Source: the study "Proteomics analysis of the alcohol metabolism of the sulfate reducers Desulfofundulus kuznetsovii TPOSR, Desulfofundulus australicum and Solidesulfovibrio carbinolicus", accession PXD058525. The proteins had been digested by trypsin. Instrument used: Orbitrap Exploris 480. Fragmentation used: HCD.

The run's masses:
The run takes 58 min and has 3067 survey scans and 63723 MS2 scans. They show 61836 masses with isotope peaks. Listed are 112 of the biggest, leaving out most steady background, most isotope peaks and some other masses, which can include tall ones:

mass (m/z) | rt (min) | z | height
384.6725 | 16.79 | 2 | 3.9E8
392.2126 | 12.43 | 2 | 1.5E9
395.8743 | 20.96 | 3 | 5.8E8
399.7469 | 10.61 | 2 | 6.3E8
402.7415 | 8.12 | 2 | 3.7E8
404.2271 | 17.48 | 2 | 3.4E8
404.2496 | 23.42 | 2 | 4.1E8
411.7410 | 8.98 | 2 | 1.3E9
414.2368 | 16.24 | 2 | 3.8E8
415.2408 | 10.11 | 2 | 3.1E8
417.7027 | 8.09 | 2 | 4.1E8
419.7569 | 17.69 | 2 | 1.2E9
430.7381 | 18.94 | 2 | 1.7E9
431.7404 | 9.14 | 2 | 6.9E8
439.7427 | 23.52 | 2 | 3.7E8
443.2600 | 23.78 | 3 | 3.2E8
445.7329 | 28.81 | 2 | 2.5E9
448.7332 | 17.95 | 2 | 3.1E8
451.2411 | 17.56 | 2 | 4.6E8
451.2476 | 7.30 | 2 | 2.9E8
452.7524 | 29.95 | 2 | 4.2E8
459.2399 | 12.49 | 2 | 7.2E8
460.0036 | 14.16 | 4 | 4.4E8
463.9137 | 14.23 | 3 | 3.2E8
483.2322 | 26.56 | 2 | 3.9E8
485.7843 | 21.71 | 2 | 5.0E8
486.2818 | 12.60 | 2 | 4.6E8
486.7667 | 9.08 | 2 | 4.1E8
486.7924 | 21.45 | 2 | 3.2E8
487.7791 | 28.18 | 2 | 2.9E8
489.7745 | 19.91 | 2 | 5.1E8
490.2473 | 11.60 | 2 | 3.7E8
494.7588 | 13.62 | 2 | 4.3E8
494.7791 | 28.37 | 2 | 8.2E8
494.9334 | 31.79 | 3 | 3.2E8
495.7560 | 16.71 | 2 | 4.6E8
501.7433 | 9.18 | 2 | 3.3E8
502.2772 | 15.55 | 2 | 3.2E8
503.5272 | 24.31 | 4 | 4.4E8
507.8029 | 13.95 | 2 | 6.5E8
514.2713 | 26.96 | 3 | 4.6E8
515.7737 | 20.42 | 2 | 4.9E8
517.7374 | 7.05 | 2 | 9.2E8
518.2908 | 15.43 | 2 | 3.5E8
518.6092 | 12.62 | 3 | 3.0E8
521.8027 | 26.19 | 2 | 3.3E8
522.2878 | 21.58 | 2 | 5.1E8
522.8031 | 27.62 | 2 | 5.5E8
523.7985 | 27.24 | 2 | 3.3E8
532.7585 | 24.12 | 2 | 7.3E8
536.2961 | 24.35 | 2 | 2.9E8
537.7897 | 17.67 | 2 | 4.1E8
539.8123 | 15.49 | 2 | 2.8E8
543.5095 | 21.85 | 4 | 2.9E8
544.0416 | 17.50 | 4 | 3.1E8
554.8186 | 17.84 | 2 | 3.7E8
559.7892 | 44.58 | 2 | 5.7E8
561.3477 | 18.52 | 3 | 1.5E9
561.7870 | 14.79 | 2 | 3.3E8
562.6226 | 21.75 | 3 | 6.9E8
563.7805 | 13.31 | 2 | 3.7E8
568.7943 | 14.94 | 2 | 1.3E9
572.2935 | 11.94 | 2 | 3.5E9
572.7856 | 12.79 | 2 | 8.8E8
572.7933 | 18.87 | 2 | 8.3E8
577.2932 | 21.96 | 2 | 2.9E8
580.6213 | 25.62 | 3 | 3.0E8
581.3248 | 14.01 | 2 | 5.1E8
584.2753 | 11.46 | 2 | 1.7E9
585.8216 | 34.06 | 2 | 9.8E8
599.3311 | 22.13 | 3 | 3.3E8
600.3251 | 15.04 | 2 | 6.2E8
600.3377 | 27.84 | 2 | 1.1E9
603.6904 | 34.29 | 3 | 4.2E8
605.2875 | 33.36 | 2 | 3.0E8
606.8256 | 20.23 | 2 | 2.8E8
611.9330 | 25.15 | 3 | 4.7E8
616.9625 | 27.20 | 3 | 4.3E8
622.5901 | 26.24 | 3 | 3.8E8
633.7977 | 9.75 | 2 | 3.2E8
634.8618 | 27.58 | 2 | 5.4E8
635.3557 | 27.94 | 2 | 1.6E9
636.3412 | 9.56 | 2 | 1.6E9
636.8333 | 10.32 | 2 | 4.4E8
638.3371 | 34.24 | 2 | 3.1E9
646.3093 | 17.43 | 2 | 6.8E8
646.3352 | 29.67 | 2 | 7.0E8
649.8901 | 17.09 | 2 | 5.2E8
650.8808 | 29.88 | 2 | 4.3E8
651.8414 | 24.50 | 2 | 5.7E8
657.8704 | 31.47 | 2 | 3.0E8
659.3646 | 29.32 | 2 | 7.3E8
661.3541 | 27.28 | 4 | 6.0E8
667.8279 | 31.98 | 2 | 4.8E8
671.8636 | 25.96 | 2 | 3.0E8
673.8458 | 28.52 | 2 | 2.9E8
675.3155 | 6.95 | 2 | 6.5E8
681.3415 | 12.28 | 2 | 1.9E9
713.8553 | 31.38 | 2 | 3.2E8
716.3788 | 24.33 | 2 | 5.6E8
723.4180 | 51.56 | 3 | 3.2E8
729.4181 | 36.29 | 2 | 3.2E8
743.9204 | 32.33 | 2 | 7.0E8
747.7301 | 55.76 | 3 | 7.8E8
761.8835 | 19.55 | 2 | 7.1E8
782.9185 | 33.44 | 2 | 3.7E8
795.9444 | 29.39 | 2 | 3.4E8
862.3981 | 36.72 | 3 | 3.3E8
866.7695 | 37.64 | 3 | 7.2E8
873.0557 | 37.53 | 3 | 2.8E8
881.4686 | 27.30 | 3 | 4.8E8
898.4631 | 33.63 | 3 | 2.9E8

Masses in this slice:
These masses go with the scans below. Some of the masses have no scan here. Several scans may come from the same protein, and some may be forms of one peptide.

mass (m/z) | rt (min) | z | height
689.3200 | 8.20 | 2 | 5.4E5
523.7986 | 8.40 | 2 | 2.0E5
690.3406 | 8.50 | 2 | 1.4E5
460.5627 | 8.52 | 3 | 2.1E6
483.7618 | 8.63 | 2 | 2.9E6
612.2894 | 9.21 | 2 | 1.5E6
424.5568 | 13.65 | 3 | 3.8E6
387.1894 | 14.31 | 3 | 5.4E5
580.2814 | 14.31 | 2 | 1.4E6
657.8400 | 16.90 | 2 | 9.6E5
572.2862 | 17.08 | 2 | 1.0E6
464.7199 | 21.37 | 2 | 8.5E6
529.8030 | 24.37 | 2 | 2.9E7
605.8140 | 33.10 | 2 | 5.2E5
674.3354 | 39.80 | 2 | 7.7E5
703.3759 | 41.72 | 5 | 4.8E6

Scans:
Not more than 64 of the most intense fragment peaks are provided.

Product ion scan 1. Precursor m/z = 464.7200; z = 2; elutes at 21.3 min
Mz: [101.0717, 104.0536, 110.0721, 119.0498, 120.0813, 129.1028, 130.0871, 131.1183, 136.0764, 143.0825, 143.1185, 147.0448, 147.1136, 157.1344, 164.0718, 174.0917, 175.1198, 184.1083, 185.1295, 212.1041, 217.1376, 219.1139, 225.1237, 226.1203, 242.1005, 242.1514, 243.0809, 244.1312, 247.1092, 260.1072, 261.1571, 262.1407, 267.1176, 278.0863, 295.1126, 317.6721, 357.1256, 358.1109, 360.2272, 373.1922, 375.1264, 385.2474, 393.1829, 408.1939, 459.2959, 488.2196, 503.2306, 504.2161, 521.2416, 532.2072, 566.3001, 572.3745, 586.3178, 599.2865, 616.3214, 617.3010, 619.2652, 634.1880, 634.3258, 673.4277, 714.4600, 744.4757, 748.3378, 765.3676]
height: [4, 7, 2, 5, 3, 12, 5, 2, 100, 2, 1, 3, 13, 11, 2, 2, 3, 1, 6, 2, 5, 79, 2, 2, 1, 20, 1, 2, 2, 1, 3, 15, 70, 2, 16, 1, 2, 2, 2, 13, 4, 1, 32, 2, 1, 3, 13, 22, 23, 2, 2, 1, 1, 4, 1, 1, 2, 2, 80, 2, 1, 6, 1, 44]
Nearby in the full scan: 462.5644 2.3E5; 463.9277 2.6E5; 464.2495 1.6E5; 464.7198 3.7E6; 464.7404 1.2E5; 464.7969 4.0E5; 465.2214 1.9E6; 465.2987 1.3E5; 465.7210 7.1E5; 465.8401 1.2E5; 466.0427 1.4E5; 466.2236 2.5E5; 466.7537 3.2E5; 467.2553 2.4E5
Peptide: YMIQMDK, 0.99
Source protein: 4Fe-4S dicluster domain-containing protein (C3Y92_16345, A0A4P6HNS0, Solidesulfovibrio carbinolicus)
Identified fragments:
- imm Q, 101.0717
- imm M, 104.0536
- y1-H2O, 129.1028
- y1-NH3, 130.0871
- imm Y, 136.0764
- y1, 147.1136
- internal IQ, 242.1514
- y2-H2O, 244.1312
- internal QM, 260.1072
- y2, 262.1407
- a2, 267.1176
- b2, 295.1126
- internal MIQ, 373.1922
- y3, 393.1829
- b3, 408.1939
- internal IQMD, 488.2196
- y4-H2O, 503.2306
- y4-NH3, 504.2161
- y4, 521.2416
- y5-H2O, 616.3214
- y5-NH3, 617.3010
- y5, 634.3258
- y6-NH3, 748.3378
- y6, 765.3676

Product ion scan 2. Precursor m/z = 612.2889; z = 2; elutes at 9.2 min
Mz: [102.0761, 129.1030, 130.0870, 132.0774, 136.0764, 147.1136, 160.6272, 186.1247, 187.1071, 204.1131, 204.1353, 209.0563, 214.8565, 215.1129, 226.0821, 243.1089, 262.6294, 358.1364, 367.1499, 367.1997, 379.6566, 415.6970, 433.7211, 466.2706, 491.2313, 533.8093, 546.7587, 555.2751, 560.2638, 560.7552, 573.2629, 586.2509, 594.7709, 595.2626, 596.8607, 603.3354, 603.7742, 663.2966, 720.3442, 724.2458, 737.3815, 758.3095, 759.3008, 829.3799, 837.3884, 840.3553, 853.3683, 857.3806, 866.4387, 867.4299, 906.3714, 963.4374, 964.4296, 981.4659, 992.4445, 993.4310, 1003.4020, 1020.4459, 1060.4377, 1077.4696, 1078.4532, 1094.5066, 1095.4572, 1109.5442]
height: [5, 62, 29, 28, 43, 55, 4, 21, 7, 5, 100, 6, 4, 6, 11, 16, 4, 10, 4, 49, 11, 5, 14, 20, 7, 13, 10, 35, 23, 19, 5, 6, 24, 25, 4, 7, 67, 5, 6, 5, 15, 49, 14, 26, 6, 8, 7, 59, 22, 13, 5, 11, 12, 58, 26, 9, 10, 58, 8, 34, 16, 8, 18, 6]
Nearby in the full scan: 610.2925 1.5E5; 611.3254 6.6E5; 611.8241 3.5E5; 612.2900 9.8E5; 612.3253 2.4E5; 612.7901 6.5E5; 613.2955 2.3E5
Peptide: NQDERDVYGK, 0.99
Source protein: 4Fe-4S dicluster domain-containing protein (C3Y92_16345, A0A4P6HNS0, Solidesulfovibrio carbinolicus)
Identified fragments:
- y1-H2O, 129.1030
- y1-NH3, 130.0870
- imm Y, 136.0764
- y1, 147.1136
- y2-H2O, 186.1247
- y2-NH3, 187.1071
- y2, 204.1353
- a2, 215.1129
- b2-NH3, 226.0821
- b2, 243.1089
- b3, 358.1364
- y3, 367.1997
- b6²⁺, 379.6566
- y7²⁺, 433.7211
- y4, 466.2706
- y8²⁺, 491.2313
- y9-NH3²⁺, 546.7587
- y9²⁺, 555.2751
- p-NH3²⁺, 603.7742
- y6, 737.3815
- b6, 758.3095
- a7, 829.3799
- b7-NH3, 840.3553
- b7, 857.3806
- y7, 866.4387
- y8-H2O, 963.4374
- y8-NH3, 964.4296
- y8, 981.4659
- a8, 992.4445
- b8-NH3, 1003.4020
- b8, 1020.4459
- b9-NH3, 1060.4377
- b9, 1077.4696
- y9, 1109.5442

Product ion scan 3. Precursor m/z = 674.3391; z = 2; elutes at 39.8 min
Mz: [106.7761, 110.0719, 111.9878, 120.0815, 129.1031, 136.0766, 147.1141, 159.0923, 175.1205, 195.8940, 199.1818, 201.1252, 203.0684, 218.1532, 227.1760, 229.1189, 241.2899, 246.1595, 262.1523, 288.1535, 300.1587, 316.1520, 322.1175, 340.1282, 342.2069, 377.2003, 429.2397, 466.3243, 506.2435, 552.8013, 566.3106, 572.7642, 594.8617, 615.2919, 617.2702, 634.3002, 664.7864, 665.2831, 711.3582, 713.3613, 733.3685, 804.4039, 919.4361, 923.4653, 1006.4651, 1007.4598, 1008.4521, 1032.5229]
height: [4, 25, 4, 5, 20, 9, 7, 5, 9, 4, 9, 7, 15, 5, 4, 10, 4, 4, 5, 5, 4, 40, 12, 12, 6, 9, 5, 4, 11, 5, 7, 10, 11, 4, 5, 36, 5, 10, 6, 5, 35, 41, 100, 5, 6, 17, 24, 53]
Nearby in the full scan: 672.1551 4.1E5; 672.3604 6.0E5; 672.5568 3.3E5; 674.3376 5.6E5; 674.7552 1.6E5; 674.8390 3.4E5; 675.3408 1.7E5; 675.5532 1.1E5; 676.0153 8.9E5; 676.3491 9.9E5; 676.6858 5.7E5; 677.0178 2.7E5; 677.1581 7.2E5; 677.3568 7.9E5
Peptide: SDILDAVQEMAR, 0.99
Source protein: Transcriptional regulator (C3Y92_19695, A0A4P6HPV1, Solidesulfovibrio carbinolicus)
Identified fragments:
- y1, 175.1205
- internal IL-CO, 199.1818
- internal DI-CO, 201.1252
- b2, 203.0684
- internal IL, 227.1760
- internal DI, 229.1189
- y2, 246.1595
- a3, 288.1535
- internal LDA, 300.1587
- b3, 316.1520
- internal DIL, 342.2069
- y3, 377.2003
- b4, 429.2397
- y4, 506.2435
- b6, 615.2919
- y5-NH3, 617.2702
- y5, 634.3002
- y6, 733.3685
- y7, 804.4039
- y8, 919.4361
- y9, 1032.5229

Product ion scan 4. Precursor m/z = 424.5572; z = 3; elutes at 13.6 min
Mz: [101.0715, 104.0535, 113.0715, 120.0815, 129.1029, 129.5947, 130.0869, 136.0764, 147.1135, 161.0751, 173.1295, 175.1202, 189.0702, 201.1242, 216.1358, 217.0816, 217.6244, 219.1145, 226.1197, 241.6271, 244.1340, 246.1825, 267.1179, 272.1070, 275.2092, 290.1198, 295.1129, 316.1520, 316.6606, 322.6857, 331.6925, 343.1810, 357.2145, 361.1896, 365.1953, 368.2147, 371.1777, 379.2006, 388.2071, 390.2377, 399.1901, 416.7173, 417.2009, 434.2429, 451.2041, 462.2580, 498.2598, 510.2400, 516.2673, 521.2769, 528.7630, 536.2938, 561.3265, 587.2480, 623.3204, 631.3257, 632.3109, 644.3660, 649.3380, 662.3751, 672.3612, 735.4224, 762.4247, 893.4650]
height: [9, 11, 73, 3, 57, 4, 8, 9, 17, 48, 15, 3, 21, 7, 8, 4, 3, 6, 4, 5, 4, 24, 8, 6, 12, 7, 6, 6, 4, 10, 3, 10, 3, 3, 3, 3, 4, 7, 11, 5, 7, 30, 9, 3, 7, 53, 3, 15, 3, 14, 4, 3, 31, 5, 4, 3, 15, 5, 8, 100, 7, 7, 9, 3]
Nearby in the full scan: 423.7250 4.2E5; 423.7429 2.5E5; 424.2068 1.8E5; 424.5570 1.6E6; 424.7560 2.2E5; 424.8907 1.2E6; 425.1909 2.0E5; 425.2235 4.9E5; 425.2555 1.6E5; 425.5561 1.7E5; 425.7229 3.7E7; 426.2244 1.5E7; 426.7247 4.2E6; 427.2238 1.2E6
Peptide: SKYMIQMDKK, 0.99
Source protein: 4Fe-4S dicluster domain-containing protein (C3Y92_16345, A0A4P6HNS0, Solidesulfovibrio carbinolicus)
Identified fragments:
- imm Q, 101.0715
- imm M, 104.0535
- y1-H2O, 129.1029
- y2-NH3²⁺, 129.5947
- y1-NH3, 130.0869
- imm Y, 136.0764
- y1, 147.1135
- b2, 216.1358
- y2, 275.2092
- y5-NH3²⁺, 316.6606
- b3-H2O, 361.1896
- b3, 379.2006
- y3, 390.2377
- b4, 510.2400
- y4, 521.2769
- y8²⁺, 528.7630
- internal KYMI, 536.2938
- b5, 623.3204
- y5-H2O, 631.3257
- y5-NH3, 632.3109
- y5, 649.3380
- y6, 762.4247
- y7, 893.4650

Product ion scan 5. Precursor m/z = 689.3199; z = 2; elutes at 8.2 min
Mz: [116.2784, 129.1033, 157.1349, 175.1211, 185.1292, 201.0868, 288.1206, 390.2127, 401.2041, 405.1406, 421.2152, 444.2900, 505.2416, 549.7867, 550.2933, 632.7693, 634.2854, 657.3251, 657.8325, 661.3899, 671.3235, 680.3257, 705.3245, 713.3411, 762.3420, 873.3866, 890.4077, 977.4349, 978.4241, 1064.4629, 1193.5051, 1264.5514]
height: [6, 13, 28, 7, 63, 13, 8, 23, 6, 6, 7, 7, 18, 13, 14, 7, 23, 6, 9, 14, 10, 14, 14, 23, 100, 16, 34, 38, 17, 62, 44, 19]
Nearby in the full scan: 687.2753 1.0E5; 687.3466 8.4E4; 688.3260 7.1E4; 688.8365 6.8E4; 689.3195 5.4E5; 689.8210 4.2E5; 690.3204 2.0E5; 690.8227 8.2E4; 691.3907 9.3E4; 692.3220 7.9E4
Peptide: IAESSQGAEDQSR, 0.99
Source protein: Chemotaxis protein (C3Y92_03705, A0A4P6HIN2, Solidesulfovibrio carbinolicus)
Identified fragments:
- a2, 157.1349
- y1, 175.1211
- b2, 185.1292
- internal AE, 201.0868
- internal AES, 288.1206
- y3, 390.2127
- b4, 401.2041
- y4, 505.2416
- y12²⁺, 632.7693
- y5, 634.2854
- p-H2O²⁺, 680.3257
- y6, 705.3245
- y7, 762.3420
- b9, 873.3866
- y8, 890.4077
- y9, 977.4349
- y10, 1064.4629
- y11, 1193.5051
- y12, 1264.5514

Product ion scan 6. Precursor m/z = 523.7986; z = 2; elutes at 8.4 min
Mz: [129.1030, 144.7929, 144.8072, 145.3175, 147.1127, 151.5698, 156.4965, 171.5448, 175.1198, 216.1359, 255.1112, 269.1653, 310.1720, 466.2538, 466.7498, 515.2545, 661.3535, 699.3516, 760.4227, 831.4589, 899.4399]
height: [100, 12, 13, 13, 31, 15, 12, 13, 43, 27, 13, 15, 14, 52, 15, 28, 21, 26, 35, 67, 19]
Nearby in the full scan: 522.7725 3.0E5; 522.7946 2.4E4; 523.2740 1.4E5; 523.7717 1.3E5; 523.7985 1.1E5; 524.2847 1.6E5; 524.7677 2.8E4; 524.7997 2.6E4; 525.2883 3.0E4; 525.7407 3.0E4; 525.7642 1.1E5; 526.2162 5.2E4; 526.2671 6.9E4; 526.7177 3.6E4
Peptide: SKAVDGSGVVK, 0.90
Source protein: Chemotaxis protein (C3Y92_03705, A0A4P6HIN2, Solidesulfovibrio carbinolicus)
Identified fragments:
- y1-H2O, 129.1030
- y1, 147.1127
- b2, 216.1359
- y7, 661.3535
- y8, 760.4227
- y9, 831.4589

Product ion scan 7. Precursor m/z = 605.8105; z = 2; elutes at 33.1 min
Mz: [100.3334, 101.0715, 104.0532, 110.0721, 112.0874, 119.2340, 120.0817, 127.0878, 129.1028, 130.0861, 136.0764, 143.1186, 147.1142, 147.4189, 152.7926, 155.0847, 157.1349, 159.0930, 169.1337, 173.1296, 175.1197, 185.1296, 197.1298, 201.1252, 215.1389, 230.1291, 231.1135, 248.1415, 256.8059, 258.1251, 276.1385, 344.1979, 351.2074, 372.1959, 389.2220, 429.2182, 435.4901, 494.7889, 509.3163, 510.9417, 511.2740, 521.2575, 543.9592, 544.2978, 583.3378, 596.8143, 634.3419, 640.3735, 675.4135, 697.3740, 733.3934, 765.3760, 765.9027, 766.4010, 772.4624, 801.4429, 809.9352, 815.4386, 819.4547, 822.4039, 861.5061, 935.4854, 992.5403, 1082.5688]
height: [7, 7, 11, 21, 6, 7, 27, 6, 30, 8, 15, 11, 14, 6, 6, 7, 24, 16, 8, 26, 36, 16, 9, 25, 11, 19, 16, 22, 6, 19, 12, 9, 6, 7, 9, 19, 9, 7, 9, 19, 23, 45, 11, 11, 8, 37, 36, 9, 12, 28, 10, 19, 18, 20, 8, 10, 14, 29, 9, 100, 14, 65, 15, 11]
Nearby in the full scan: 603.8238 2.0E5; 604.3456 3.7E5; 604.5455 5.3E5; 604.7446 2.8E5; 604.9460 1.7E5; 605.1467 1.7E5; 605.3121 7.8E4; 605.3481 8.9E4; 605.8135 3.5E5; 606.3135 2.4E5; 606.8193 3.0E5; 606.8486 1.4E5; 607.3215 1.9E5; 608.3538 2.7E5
Peptide: QFIGMIMSGAR, 0.99
Source protein: L-lactate oxidase (SAMN02745218_00301, A0A1M4TH22, Desulfofundulus australicus)
Identified fragments:
- a1, 101.0715
- imm M, 104.0532
- imm R-NH3, 112.0874
- imm F, 120.0817
- y1, 175.1197
- a2, 248.1415
- b2-H2O, 258.1251
- b2, 276.1385
- b3-NH3, 372.1959
- b3, 389.2220
- b4-NH3, 429.2182
- y5, 521.2575
- p-H2O²⁺, 596.8143
- y6, 634.3419
- y7, 765.3760
- y8, 822.4039
- y9, 935.4854
- y10, 1082.5688

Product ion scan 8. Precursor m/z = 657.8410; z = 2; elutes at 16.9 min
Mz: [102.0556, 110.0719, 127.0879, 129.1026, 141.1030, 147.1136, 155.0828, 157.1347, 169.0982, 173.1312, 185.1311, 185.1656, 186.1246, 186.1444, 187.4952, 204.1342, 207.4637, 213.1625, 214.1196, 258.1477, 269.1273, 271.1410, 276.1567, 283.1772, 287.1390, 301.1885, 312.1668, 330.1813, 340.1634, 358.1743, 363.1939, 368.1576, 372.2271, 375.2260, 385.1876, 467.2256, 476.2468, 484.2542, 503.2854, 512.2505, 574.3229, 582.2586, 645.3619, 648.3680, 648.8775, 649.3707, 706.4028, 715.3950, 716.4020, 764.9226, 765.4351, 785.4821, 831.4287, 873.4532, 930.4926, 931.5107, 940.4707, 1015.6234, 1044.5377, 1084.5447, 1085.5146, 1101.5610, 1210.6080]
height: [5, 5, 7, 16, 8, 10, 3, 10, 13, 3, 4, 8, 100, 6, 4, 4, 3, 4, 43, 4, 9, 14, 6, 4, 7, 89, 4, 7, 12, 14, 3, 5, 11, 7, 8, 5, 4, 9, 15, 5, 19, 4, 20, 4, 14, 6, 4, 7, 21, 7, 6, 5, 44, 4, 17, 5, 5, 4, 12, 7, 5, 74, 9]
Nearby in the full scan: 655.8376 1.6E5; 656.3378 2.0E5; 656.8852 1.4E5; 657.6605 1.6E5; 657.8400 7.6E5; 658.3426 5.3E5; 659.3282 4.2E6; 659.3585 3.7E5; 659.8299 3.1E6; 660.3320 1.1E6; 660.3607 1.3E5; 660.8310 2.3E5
Peptide: NVGNVDAAAGAVEK, 0.99
Source protein: Chemotaxis protein (C3Y92_03705, A0A4P6HIN2, Solidesulfovibrio carbinolicus)
Identified fragments:
- imm E, 102.0556
- y1-H2O, 129.1026
- y1, 147.1136
- a2, 186.1246
- b2, 214.1196
- y2-H2O, 258.1477
- b3, 271.1410
- y2, 276.1567
- b4-NH3, 368.1576
- y3, 375.2260
- b4, 385.1876
- b5-NH3, 467.2256
- b5, 484.2542
- y5, 503.2854
- y6, 574.3229
- b6-NH3, 582.2586
- y7, 645.3619
- y8, 716.4020
- y9, 831.4287
- y10, 930.4926
- y11, 1044.5377
- y12, 1101.5610

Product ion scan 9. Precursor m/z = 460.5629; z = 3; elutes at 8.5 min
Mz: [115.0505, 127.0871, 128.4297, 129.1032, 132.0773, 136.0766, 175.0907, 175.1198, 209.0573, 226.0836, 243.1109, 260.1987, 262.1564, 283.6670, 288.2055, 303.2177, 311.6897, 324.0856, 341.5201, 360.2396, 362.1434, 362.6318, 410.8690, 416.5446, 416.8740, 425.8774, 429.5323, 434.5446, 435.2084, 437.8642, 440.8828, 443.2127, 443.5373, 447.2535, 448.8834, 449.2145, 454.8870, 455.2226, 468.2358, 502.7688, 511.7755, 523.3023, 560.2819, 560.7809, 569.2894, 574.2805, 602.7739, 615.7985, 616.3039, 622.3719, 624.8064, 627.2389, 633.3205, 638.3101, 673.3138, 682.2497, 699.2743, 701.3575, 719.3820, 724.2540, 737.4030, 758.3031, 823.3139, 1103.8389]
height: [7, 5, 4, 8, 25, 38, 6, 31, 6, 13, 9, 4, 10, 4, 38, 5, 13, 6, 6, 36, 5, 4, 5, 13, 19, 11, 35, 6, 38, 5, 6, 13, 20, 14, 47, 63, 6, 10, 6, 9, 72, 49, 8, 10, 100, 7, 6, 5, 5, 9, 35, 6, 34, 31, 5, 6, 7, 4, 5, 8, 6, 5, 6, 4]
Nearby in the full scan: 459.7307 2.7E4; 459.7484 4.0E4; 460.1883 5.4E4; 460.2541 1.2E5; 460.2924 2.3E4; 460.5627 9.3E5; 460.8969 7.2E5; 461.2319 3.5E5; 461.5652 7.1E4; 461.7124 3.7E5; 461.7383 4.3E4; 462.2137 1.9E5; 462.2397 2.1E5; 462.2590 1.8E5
Against scan 2, this peptide measures about 156.10 Da heavier. Shared peaks include scan 2's b2 and b6. Shifted by that mass, divided by the ion's charge: that scan's y1 to 303.2177 (y2 here), y2 to 360.2396 (y3 here), y3 to 523.3023 (y4 here), y4 to 622.3719 (y5 here), y7²⁺ to 511.7755 (y8²⁺ here).
Peptide: NQDERDVYGKR, 0.99
Source protein: 4Fe-4S dicluster domain-containing protein (C3Y92_16345, A0A4P6HNS0, Solidesulfovibrio carbinolicus)
Identified fragments:
- imm Y, 136.0766
- y1, 175.1198
- b2-NH3, 226.0836
- b2, 243.1109
- y4²⁺, 262.1564
- y2, 303.2177
- y5²⁺, 311.6897
- y8³⁺, 341.5201
- y3, 360.2396
- y7²⁺, 447.2535
- p-NH3³⁺, 454.8870
- y8-H2O²⁺, 502.7688
- y8²⁺, 511.7755
- y4, 523.3023
- y9-H2O²⁺, 560.2819
- y9-NH3²⁺, 560.7809
- y9²⁺, 569.2894
- y5, 622.3719
- y10-NH3²⁺, 624.8064
- y10²⁺, 633.3205
- y6-H2O, 719.3820
- y6, 737.4030
- b6, 758.3031

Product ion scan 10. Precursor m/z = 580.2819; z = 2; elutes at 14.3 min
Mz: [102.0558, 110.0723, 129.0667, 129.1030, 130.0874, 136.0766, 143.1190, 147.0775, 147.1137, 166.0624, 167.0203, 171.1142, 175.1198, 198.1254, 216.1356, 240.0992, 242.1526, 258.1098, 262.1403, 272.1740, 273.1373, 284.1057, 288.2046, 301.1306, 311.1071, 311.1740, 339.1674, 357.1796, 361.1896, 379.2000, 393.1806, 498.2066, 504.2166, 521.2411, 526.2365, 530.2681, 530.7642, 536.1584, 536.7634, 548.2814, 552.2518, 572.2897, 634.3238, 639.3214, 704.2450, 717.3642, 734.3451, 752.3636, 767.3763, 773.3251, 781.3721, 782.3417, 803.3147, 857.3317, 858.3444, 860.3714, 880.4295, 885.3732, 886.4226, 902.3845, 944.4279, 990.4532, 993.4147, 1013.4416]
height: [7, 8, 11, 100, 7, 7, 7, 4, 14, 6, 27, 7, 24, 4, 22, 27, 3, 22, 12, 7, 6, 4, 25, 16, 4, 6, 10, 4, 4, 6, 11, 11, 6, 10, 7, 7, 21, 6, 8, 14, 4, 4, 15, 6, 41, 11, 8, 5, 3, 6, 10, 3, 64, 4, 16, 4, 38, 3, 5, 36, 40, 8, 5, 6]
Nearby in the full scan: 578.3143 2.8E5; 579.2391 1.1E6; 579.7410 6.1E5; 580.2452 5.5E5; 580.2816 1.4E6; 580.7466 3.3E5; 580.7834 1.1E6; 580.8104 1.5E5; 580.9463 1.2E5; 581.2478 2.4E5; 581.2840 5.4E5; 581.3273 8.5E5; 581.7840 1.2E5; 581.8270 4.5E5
Against scan 4, the neutral mass is about 112.10 Da lighter. The peaks in common include that scan's b2, b3 and y1. Moved by the same mass: scan 4's y7 to 781.3721 (y6 here).
Peptide: SKYM(ox)IQMDK, 0.99
Source protein: 4Fe-4S dicluster domain-containing protein (C3Y92_16345, A0A4P6HNS0, Solidesulfovibrio carbinolicus)
Identified fragments:
- y1-H2O, 129.1030
- y1-NH3, 130.0874
- imm Y, 136.0766
- y1, 147.1137
- b2-H2O, 198.1254
- b2, 216.1356
- y2, 262.1403
- b3-H2O, 361.1896
- b3, 379.2000
- y3, 393.1806
- y4-NH3, 504.2166
- y4, 521.2411
- b4, 526.2365
- y8²⁺, 536.7634
- p-CH4SO²⁺, 548.2814
- internal YM(ox)IQ, 552.2518
- y5, 634.3238
- b5, 639.3214
- y6-CH4SO, 717.3642
- b6, 767.3763
- y6, 781.3721
- y7-CH4SO, 880.4295
- y7, 944.4279
- b8, 1013.4416

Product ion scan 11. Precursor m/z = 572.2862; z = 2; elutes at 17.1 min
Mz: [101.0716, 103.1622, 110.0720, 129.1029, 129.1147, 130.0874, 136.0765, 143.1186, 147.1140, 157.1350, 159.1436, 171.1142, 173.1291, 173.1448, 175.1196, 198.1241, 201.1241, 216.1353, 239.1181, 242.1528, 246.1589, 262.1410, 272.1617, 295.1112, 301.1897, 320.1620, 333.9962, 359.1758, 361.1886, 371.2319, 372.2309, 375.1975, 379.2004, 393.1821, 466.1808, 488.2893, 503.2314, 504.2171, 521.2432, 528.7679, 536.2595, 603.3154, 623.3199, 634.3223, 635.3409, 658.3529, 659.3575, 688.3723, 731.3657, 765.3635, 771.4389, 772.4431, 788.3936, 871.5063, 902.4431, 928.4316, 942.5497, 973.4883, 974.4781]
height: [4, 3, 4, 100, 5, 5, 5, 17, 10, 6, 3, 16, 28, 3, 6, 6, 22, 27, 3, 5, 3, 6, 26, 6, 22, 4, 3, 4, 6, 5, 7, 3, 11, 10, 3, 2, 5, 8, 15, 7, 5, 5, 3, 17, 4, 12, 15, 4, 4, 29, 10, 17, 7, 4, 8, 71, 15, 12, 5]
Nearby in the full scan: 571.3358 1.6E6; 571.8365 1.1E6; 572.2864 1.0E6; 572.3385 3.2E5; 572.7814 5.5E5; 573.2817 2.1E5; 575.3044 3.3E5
Against scan 10, this peptide measures about 15.99 Da lighter. Shared peaks include that scan's b2, b3, y1, y2, y3, y4 and y5. Shifted by that mass, divided by the ion's charge: scan 10's b5 to 623.3199, y6 to 765.3635, y7 to 928.4316, y8²⁺ to 528.7679.
Peptide: SKYMIQMDK, 0.99
Source protein: 4Fe-4S dicluster domain-containing protein (C3Y92_16345, A0A4P6HNS0, Solidesulfovibrio carbinolicus)
Identified fragments:
- imm Q, 101.0716
- y1-H2O, 129.1029
- y1-NH3, 130.0874
- imm Y, 136.0765
- y1, 147.1140
- b2-H2O, 198.1241
- b2, 216.1353
- y2, 262.1410
- b3-H2O, 361.1886
- b3, 379.2004
- y3, 393.1821
- y4-H2O, 503.2314
- y4-NH3, 504.2171
- y4, 521.2432
- y8²⁺, 528.7679
- internal YMIQ, 536.2595
- b5, 623.3199
- y5, 634.3223
- y6, 765.3635
- y7, 928.4316
Apparently also in the isolation window: TVAVIGASAAPGK/2 at m/z 571.33, with b2 201.1241, b3 272.1617, y3 301.1897, b4 371.2319, y8 658.3529, y9 771.4389

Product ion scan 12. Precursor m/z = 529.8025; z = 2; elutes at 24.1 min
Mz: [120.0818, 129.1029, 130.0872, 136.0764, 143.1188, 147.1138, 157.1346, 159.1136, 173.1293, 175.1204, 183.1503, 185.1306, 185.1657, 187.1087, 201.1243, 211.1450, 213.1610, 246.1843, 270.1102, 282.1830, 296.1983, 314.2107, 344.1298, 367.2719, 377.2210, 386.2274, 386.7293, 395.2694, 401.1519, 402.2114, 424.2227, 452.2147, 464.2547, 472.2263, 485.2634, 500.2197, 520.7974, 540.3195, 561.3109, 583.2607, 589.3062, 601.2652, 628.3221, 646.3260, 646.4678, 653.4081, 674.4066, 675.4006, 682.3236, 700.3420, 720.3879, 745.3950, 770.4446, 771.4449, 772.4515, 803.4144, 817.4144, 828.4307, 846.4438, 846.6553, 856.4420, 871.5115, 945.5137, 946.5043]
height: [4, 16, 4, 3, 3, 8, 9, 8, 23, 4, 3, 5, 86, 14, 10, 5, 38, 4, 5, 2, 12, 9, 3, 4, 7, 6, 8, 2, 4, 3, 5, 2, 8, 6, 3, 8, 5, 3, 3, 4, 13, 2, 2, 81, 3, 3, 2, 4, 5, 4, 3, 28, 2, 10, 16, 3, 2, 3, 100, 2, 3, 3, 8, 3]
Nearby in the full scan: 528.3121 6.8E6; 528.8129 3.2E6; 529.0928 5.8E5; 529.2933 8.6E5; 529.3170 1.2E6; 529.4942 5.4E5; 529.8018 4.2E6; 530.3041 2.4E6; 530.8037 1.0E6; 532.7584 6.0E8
Peptide: LVTVGPDMVK, 0.99
Source protein: 4Fe-4S dicluster domain-containing protein (C3Y92_16345, A0A4P6HNS0, Solidesulfovibrio carbinolicus)
Identified fragments:
- y1-H2O, 129.1029
- y1-NH3, 130.0872
- y1, 147.1138
- internal VT-CO, 173.1293
- a2, 185.1657
- internal VT, 201.1243
- b2, 213.1610
- y2, 246.1843
- internal GPD, 270.1102
- b3-H2O, 296.1983
- b3, 314.2107
- internal PDM, 344.1298
- y3, 377.2210
- b4-H2O, 395.2694
- internal GPDM, 401.1519
- y9-H2O²⁺, 464.2547
- p-H2O²⁺, 520.7974
- y5, 589.3062
- y6-H2O, 628.3221
- y6, 646.3260
- y7, 745.3950
- y8-H2O, 828.4307
- y8, 846.4438
- y9, 945.5137

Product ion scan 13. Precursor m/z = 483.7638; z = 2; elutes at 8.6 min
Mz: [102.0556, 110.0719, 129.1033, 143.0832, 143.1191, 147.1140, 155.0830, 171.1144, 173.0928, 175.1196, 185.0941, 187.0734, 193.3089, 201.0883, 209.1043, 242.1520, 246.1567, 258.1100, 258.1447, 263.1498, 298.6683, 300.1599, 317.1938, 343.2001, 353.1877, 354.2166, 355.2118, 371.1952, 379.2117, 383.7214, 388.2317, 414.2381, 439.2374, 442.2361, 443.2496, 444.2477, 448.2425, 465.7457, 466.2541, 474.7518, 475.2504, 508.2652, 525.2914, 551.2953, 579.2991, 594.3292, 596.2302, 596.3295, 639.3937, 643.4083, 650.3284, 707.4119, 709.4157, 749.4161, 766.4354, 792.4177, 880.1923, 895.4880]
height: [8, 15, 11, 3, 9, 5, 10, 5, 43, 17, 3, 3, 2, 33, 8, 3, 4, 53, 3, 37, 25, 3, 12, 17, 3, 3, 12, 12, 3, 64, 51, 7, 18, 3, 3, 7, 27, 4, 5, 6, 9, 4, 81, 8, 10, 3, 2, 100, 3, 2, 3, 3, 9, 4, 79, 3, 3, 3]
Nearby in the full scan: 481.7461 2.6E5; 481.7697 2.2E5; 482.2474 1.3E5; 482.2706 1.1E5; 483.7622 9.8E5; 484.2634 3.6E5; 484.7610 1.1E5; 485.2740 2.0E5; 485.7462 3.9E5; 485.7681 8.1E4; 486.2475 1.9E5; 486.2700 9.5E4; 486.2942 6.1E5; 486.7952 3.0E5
Peptide: AEGLAHAAAR, 0.99
Source protein: Chemotaxis protein (C3Y92_03705, A0A4P6HIN2, Solidesulfovibrio carbinolicus)
Identified fragments:
- imm E, 102.0556
- imm H, 110.0719
- internal AA, 143.0832
- internal GL-CO, 143.1191
- internal GL, 171.1144
- a2, 173.0928
- y1, 175.1196
- internal EG, 187.0734
- b2, 201.0883
- internal AH, 209.1043
- internal GLA, 242.1520
- y2, 246.1567
- b3, 258.1100
- y5²⁺, 263.1498
- y6²⁺, 298.6683
- y3, 317.1938
- a4, 343.2001
- b4-H2O, 353.1877
- y7²⁺, 355.2118
- b4, 371.1952
- internal GLAH, 379.2117
- y8²⁺, 383.7214
- y4, 388.2317
- a5, 414.2381
- y9-H2O²⁺, 439.2374
- b5, 442.2361
- y9²⁺, 448.2425
- p-H2O²⁺, 474.7518
- p-NH3²⁺, 475.2504
- y5-NH3, 508.2652
- y5, 525.2914
- y6, 596.3295
- b7, 650.3284
- y7, 709.4157
- y8-NH3, 749.4161
- y8, 766.4354
- y9, 895.4880

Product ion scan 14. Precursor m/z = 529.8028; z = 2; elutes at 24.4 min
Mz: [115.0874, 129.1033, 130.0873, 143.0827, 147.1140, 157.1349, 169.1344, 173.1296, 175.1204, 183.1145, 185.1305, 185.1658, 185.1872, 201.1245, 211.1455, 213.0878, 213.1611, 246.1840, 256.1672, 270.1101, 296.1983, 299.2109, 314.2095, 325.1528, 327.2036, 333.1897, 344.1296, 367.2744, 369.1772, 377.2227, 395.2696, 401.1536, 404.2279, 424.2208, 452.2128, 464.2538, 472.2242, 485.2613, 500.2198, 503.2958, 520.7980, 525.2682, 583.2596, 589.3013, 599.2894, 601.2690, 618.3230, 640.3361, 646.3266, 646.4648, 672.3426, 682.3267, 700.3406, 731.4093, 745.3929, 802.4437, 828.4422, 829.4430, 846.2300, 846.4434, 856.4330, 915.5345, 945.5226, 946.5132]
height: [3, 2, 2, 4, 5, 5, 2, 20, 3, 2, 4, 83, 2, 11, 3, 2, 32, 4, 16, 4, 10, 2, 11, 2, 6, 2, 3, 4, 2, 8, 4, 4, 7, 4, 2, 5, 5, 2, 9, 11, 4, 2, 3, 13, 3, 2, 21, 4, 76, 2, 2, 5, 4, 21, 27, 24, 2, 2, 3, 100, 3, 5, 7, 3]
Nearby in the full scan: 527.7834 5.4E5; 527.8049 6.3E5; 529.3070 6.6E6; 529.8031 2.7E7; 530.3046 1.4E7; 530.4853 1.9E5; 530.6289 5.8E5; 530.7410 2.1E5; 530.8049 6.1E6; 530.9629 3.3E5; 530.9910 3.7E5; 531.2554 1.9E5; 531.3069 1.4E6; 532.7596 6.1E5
Same precursor as scan 12 and at about the same time. Shared peaks include scan 12's y1, y2, y3, y5, y6, y7, y8 and y9.
Peptide: LVTVGPDMVK, 0.99
Source protein: 4Fe-4S dicluster domain-containing protein (C3Y92_16345, A0A4P6HNS0, Solidesulfovibrio carbinolicus)
Identified fragments:
- y1-H2O, 129.1033
- y1-NH3, 130.0873
- y1, 147.1140
- internal VT-CO, 173.1296
- internal VT-H2O, 183.1145
- a2, 185.1658
- internal VT, 201.1245
- internal PD, 213.0878
- b2, 213.1611
- y2, 246.1840
- internal GPD, 270.1101
- b3-H2O, 296.1983
- b3, 314.2095
- internal PDM, 344.1296
- internal VGPD, 369.1772
- y3, 377.2227
- b4-H2O, 395.2696
- internal GPDM, 401.1536
- y9-H2O²⁺, 464.2538
- p-H2O²⁺, 520.7980
- y5, 589.3013
- y6, 646.3266
- y7, 745.3929
- y8-H2O, 828.4422
- y8-H2O iso1, 829.4430
- y8, 846.4434
- y9, 945.5226
Apparently also in the isolation window: AALALDVAASR/2 at m/z 529.31, with b2 143.0827, y1 175.1204, b3 256.1672, b4 327.2036, y3 333.1897, y4 404.2279, y5 503.2958, y6 618.3230, y7 731.4093, y8 802.4437, y9 915.5345

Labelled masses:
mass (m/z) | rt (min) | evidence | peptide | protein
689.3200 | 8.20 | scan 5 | IAESSQGAEDQSR | Chemotaxis protein (A0A4P6HIN2)
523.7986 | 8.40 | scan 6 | SKAVDGSGVVK | Chemotaxis protein (A0A4P6HIN2)
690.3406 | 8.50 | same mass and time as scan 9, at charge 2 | NQDERDVYGKR | 4Fe-4S dicluster domain-containing protein (A0A4P6HNS0)
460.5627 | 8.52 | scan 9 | NQDERDVYGKR | 4Fe-4S dicluster domain-containing protein (A0A4P6HNS0)
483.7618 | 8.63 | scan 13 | AEGLAHAAAR | Chemotaxis protein (A0A4P6HIN2)
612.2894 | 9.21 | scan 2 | NQDERDVYGK | 4Fe-4S dicluster domain-containing protein (A0A4P6HNS0)
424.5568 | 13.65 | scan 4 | SKYMIQMDKK | 4Fe-4S dicluster domain-containing protein (A0A4P6HNS0)
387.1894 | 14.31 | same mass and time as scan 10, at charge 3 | SKYM(ox)IQMDK | 4Fe-4S dicluster domain-containing protein (A0A4P6HNS0)
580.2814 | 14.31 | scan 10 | SKYM(ox)IQMDK | 4Fe-4S dicluster domain-containing protein (A0A4P6HNS0)
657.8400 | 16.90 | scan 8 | NVGNVDAAAGAVEK | Chemotaxis protein (A0A4P6HIN2)
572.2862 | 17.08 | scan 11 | SKYMIQMDK | 4Fe-4S dicluster domain-containing protein (A0A4P6HNS0)
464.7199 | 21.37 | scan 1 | YMIQMDK | 4Fe-4S dicluster domain-containing protein (A0A4P6HNS0)
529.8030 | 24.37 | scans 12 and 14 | LVTVGPDMVK | 4Fe-4S dicluster domain-containing protein (A0A4P6HNS0)
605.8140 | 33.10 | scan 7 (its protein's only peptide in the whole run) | QFIGMIMSGAR | L-lactate oxidase (A0A1M4TH22) (rests on one peptide)
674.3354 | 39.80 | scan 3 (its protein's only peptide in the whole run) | SDILDAVQEMAR | Transcriptional regulator (A0A4P6HPV1) (rests on one peptide)
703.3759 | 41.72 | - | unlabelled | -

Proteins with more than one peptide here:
- Scans 1, 2, 4, 9, 10, 11, 12 and 14: 6 peptides of 4Fe-4S dicluster domain-containing protein (C3Y92_16345, A0A4P6HNS0, Solidesulfovibrio carbinolicus). These scans cover residues 2-11, 38-47 and 152-162 of its 168 residues.
- Scans 5, 6, 8 and 13: 4 peptides of Chemotaxis protein (C3Y92_03705, A0A4P6HIN2, Solidesulfovibrio carbinolicus). These scans cover residues 365-374, 393-405, 440-450 and 550-563 of its 660 residues.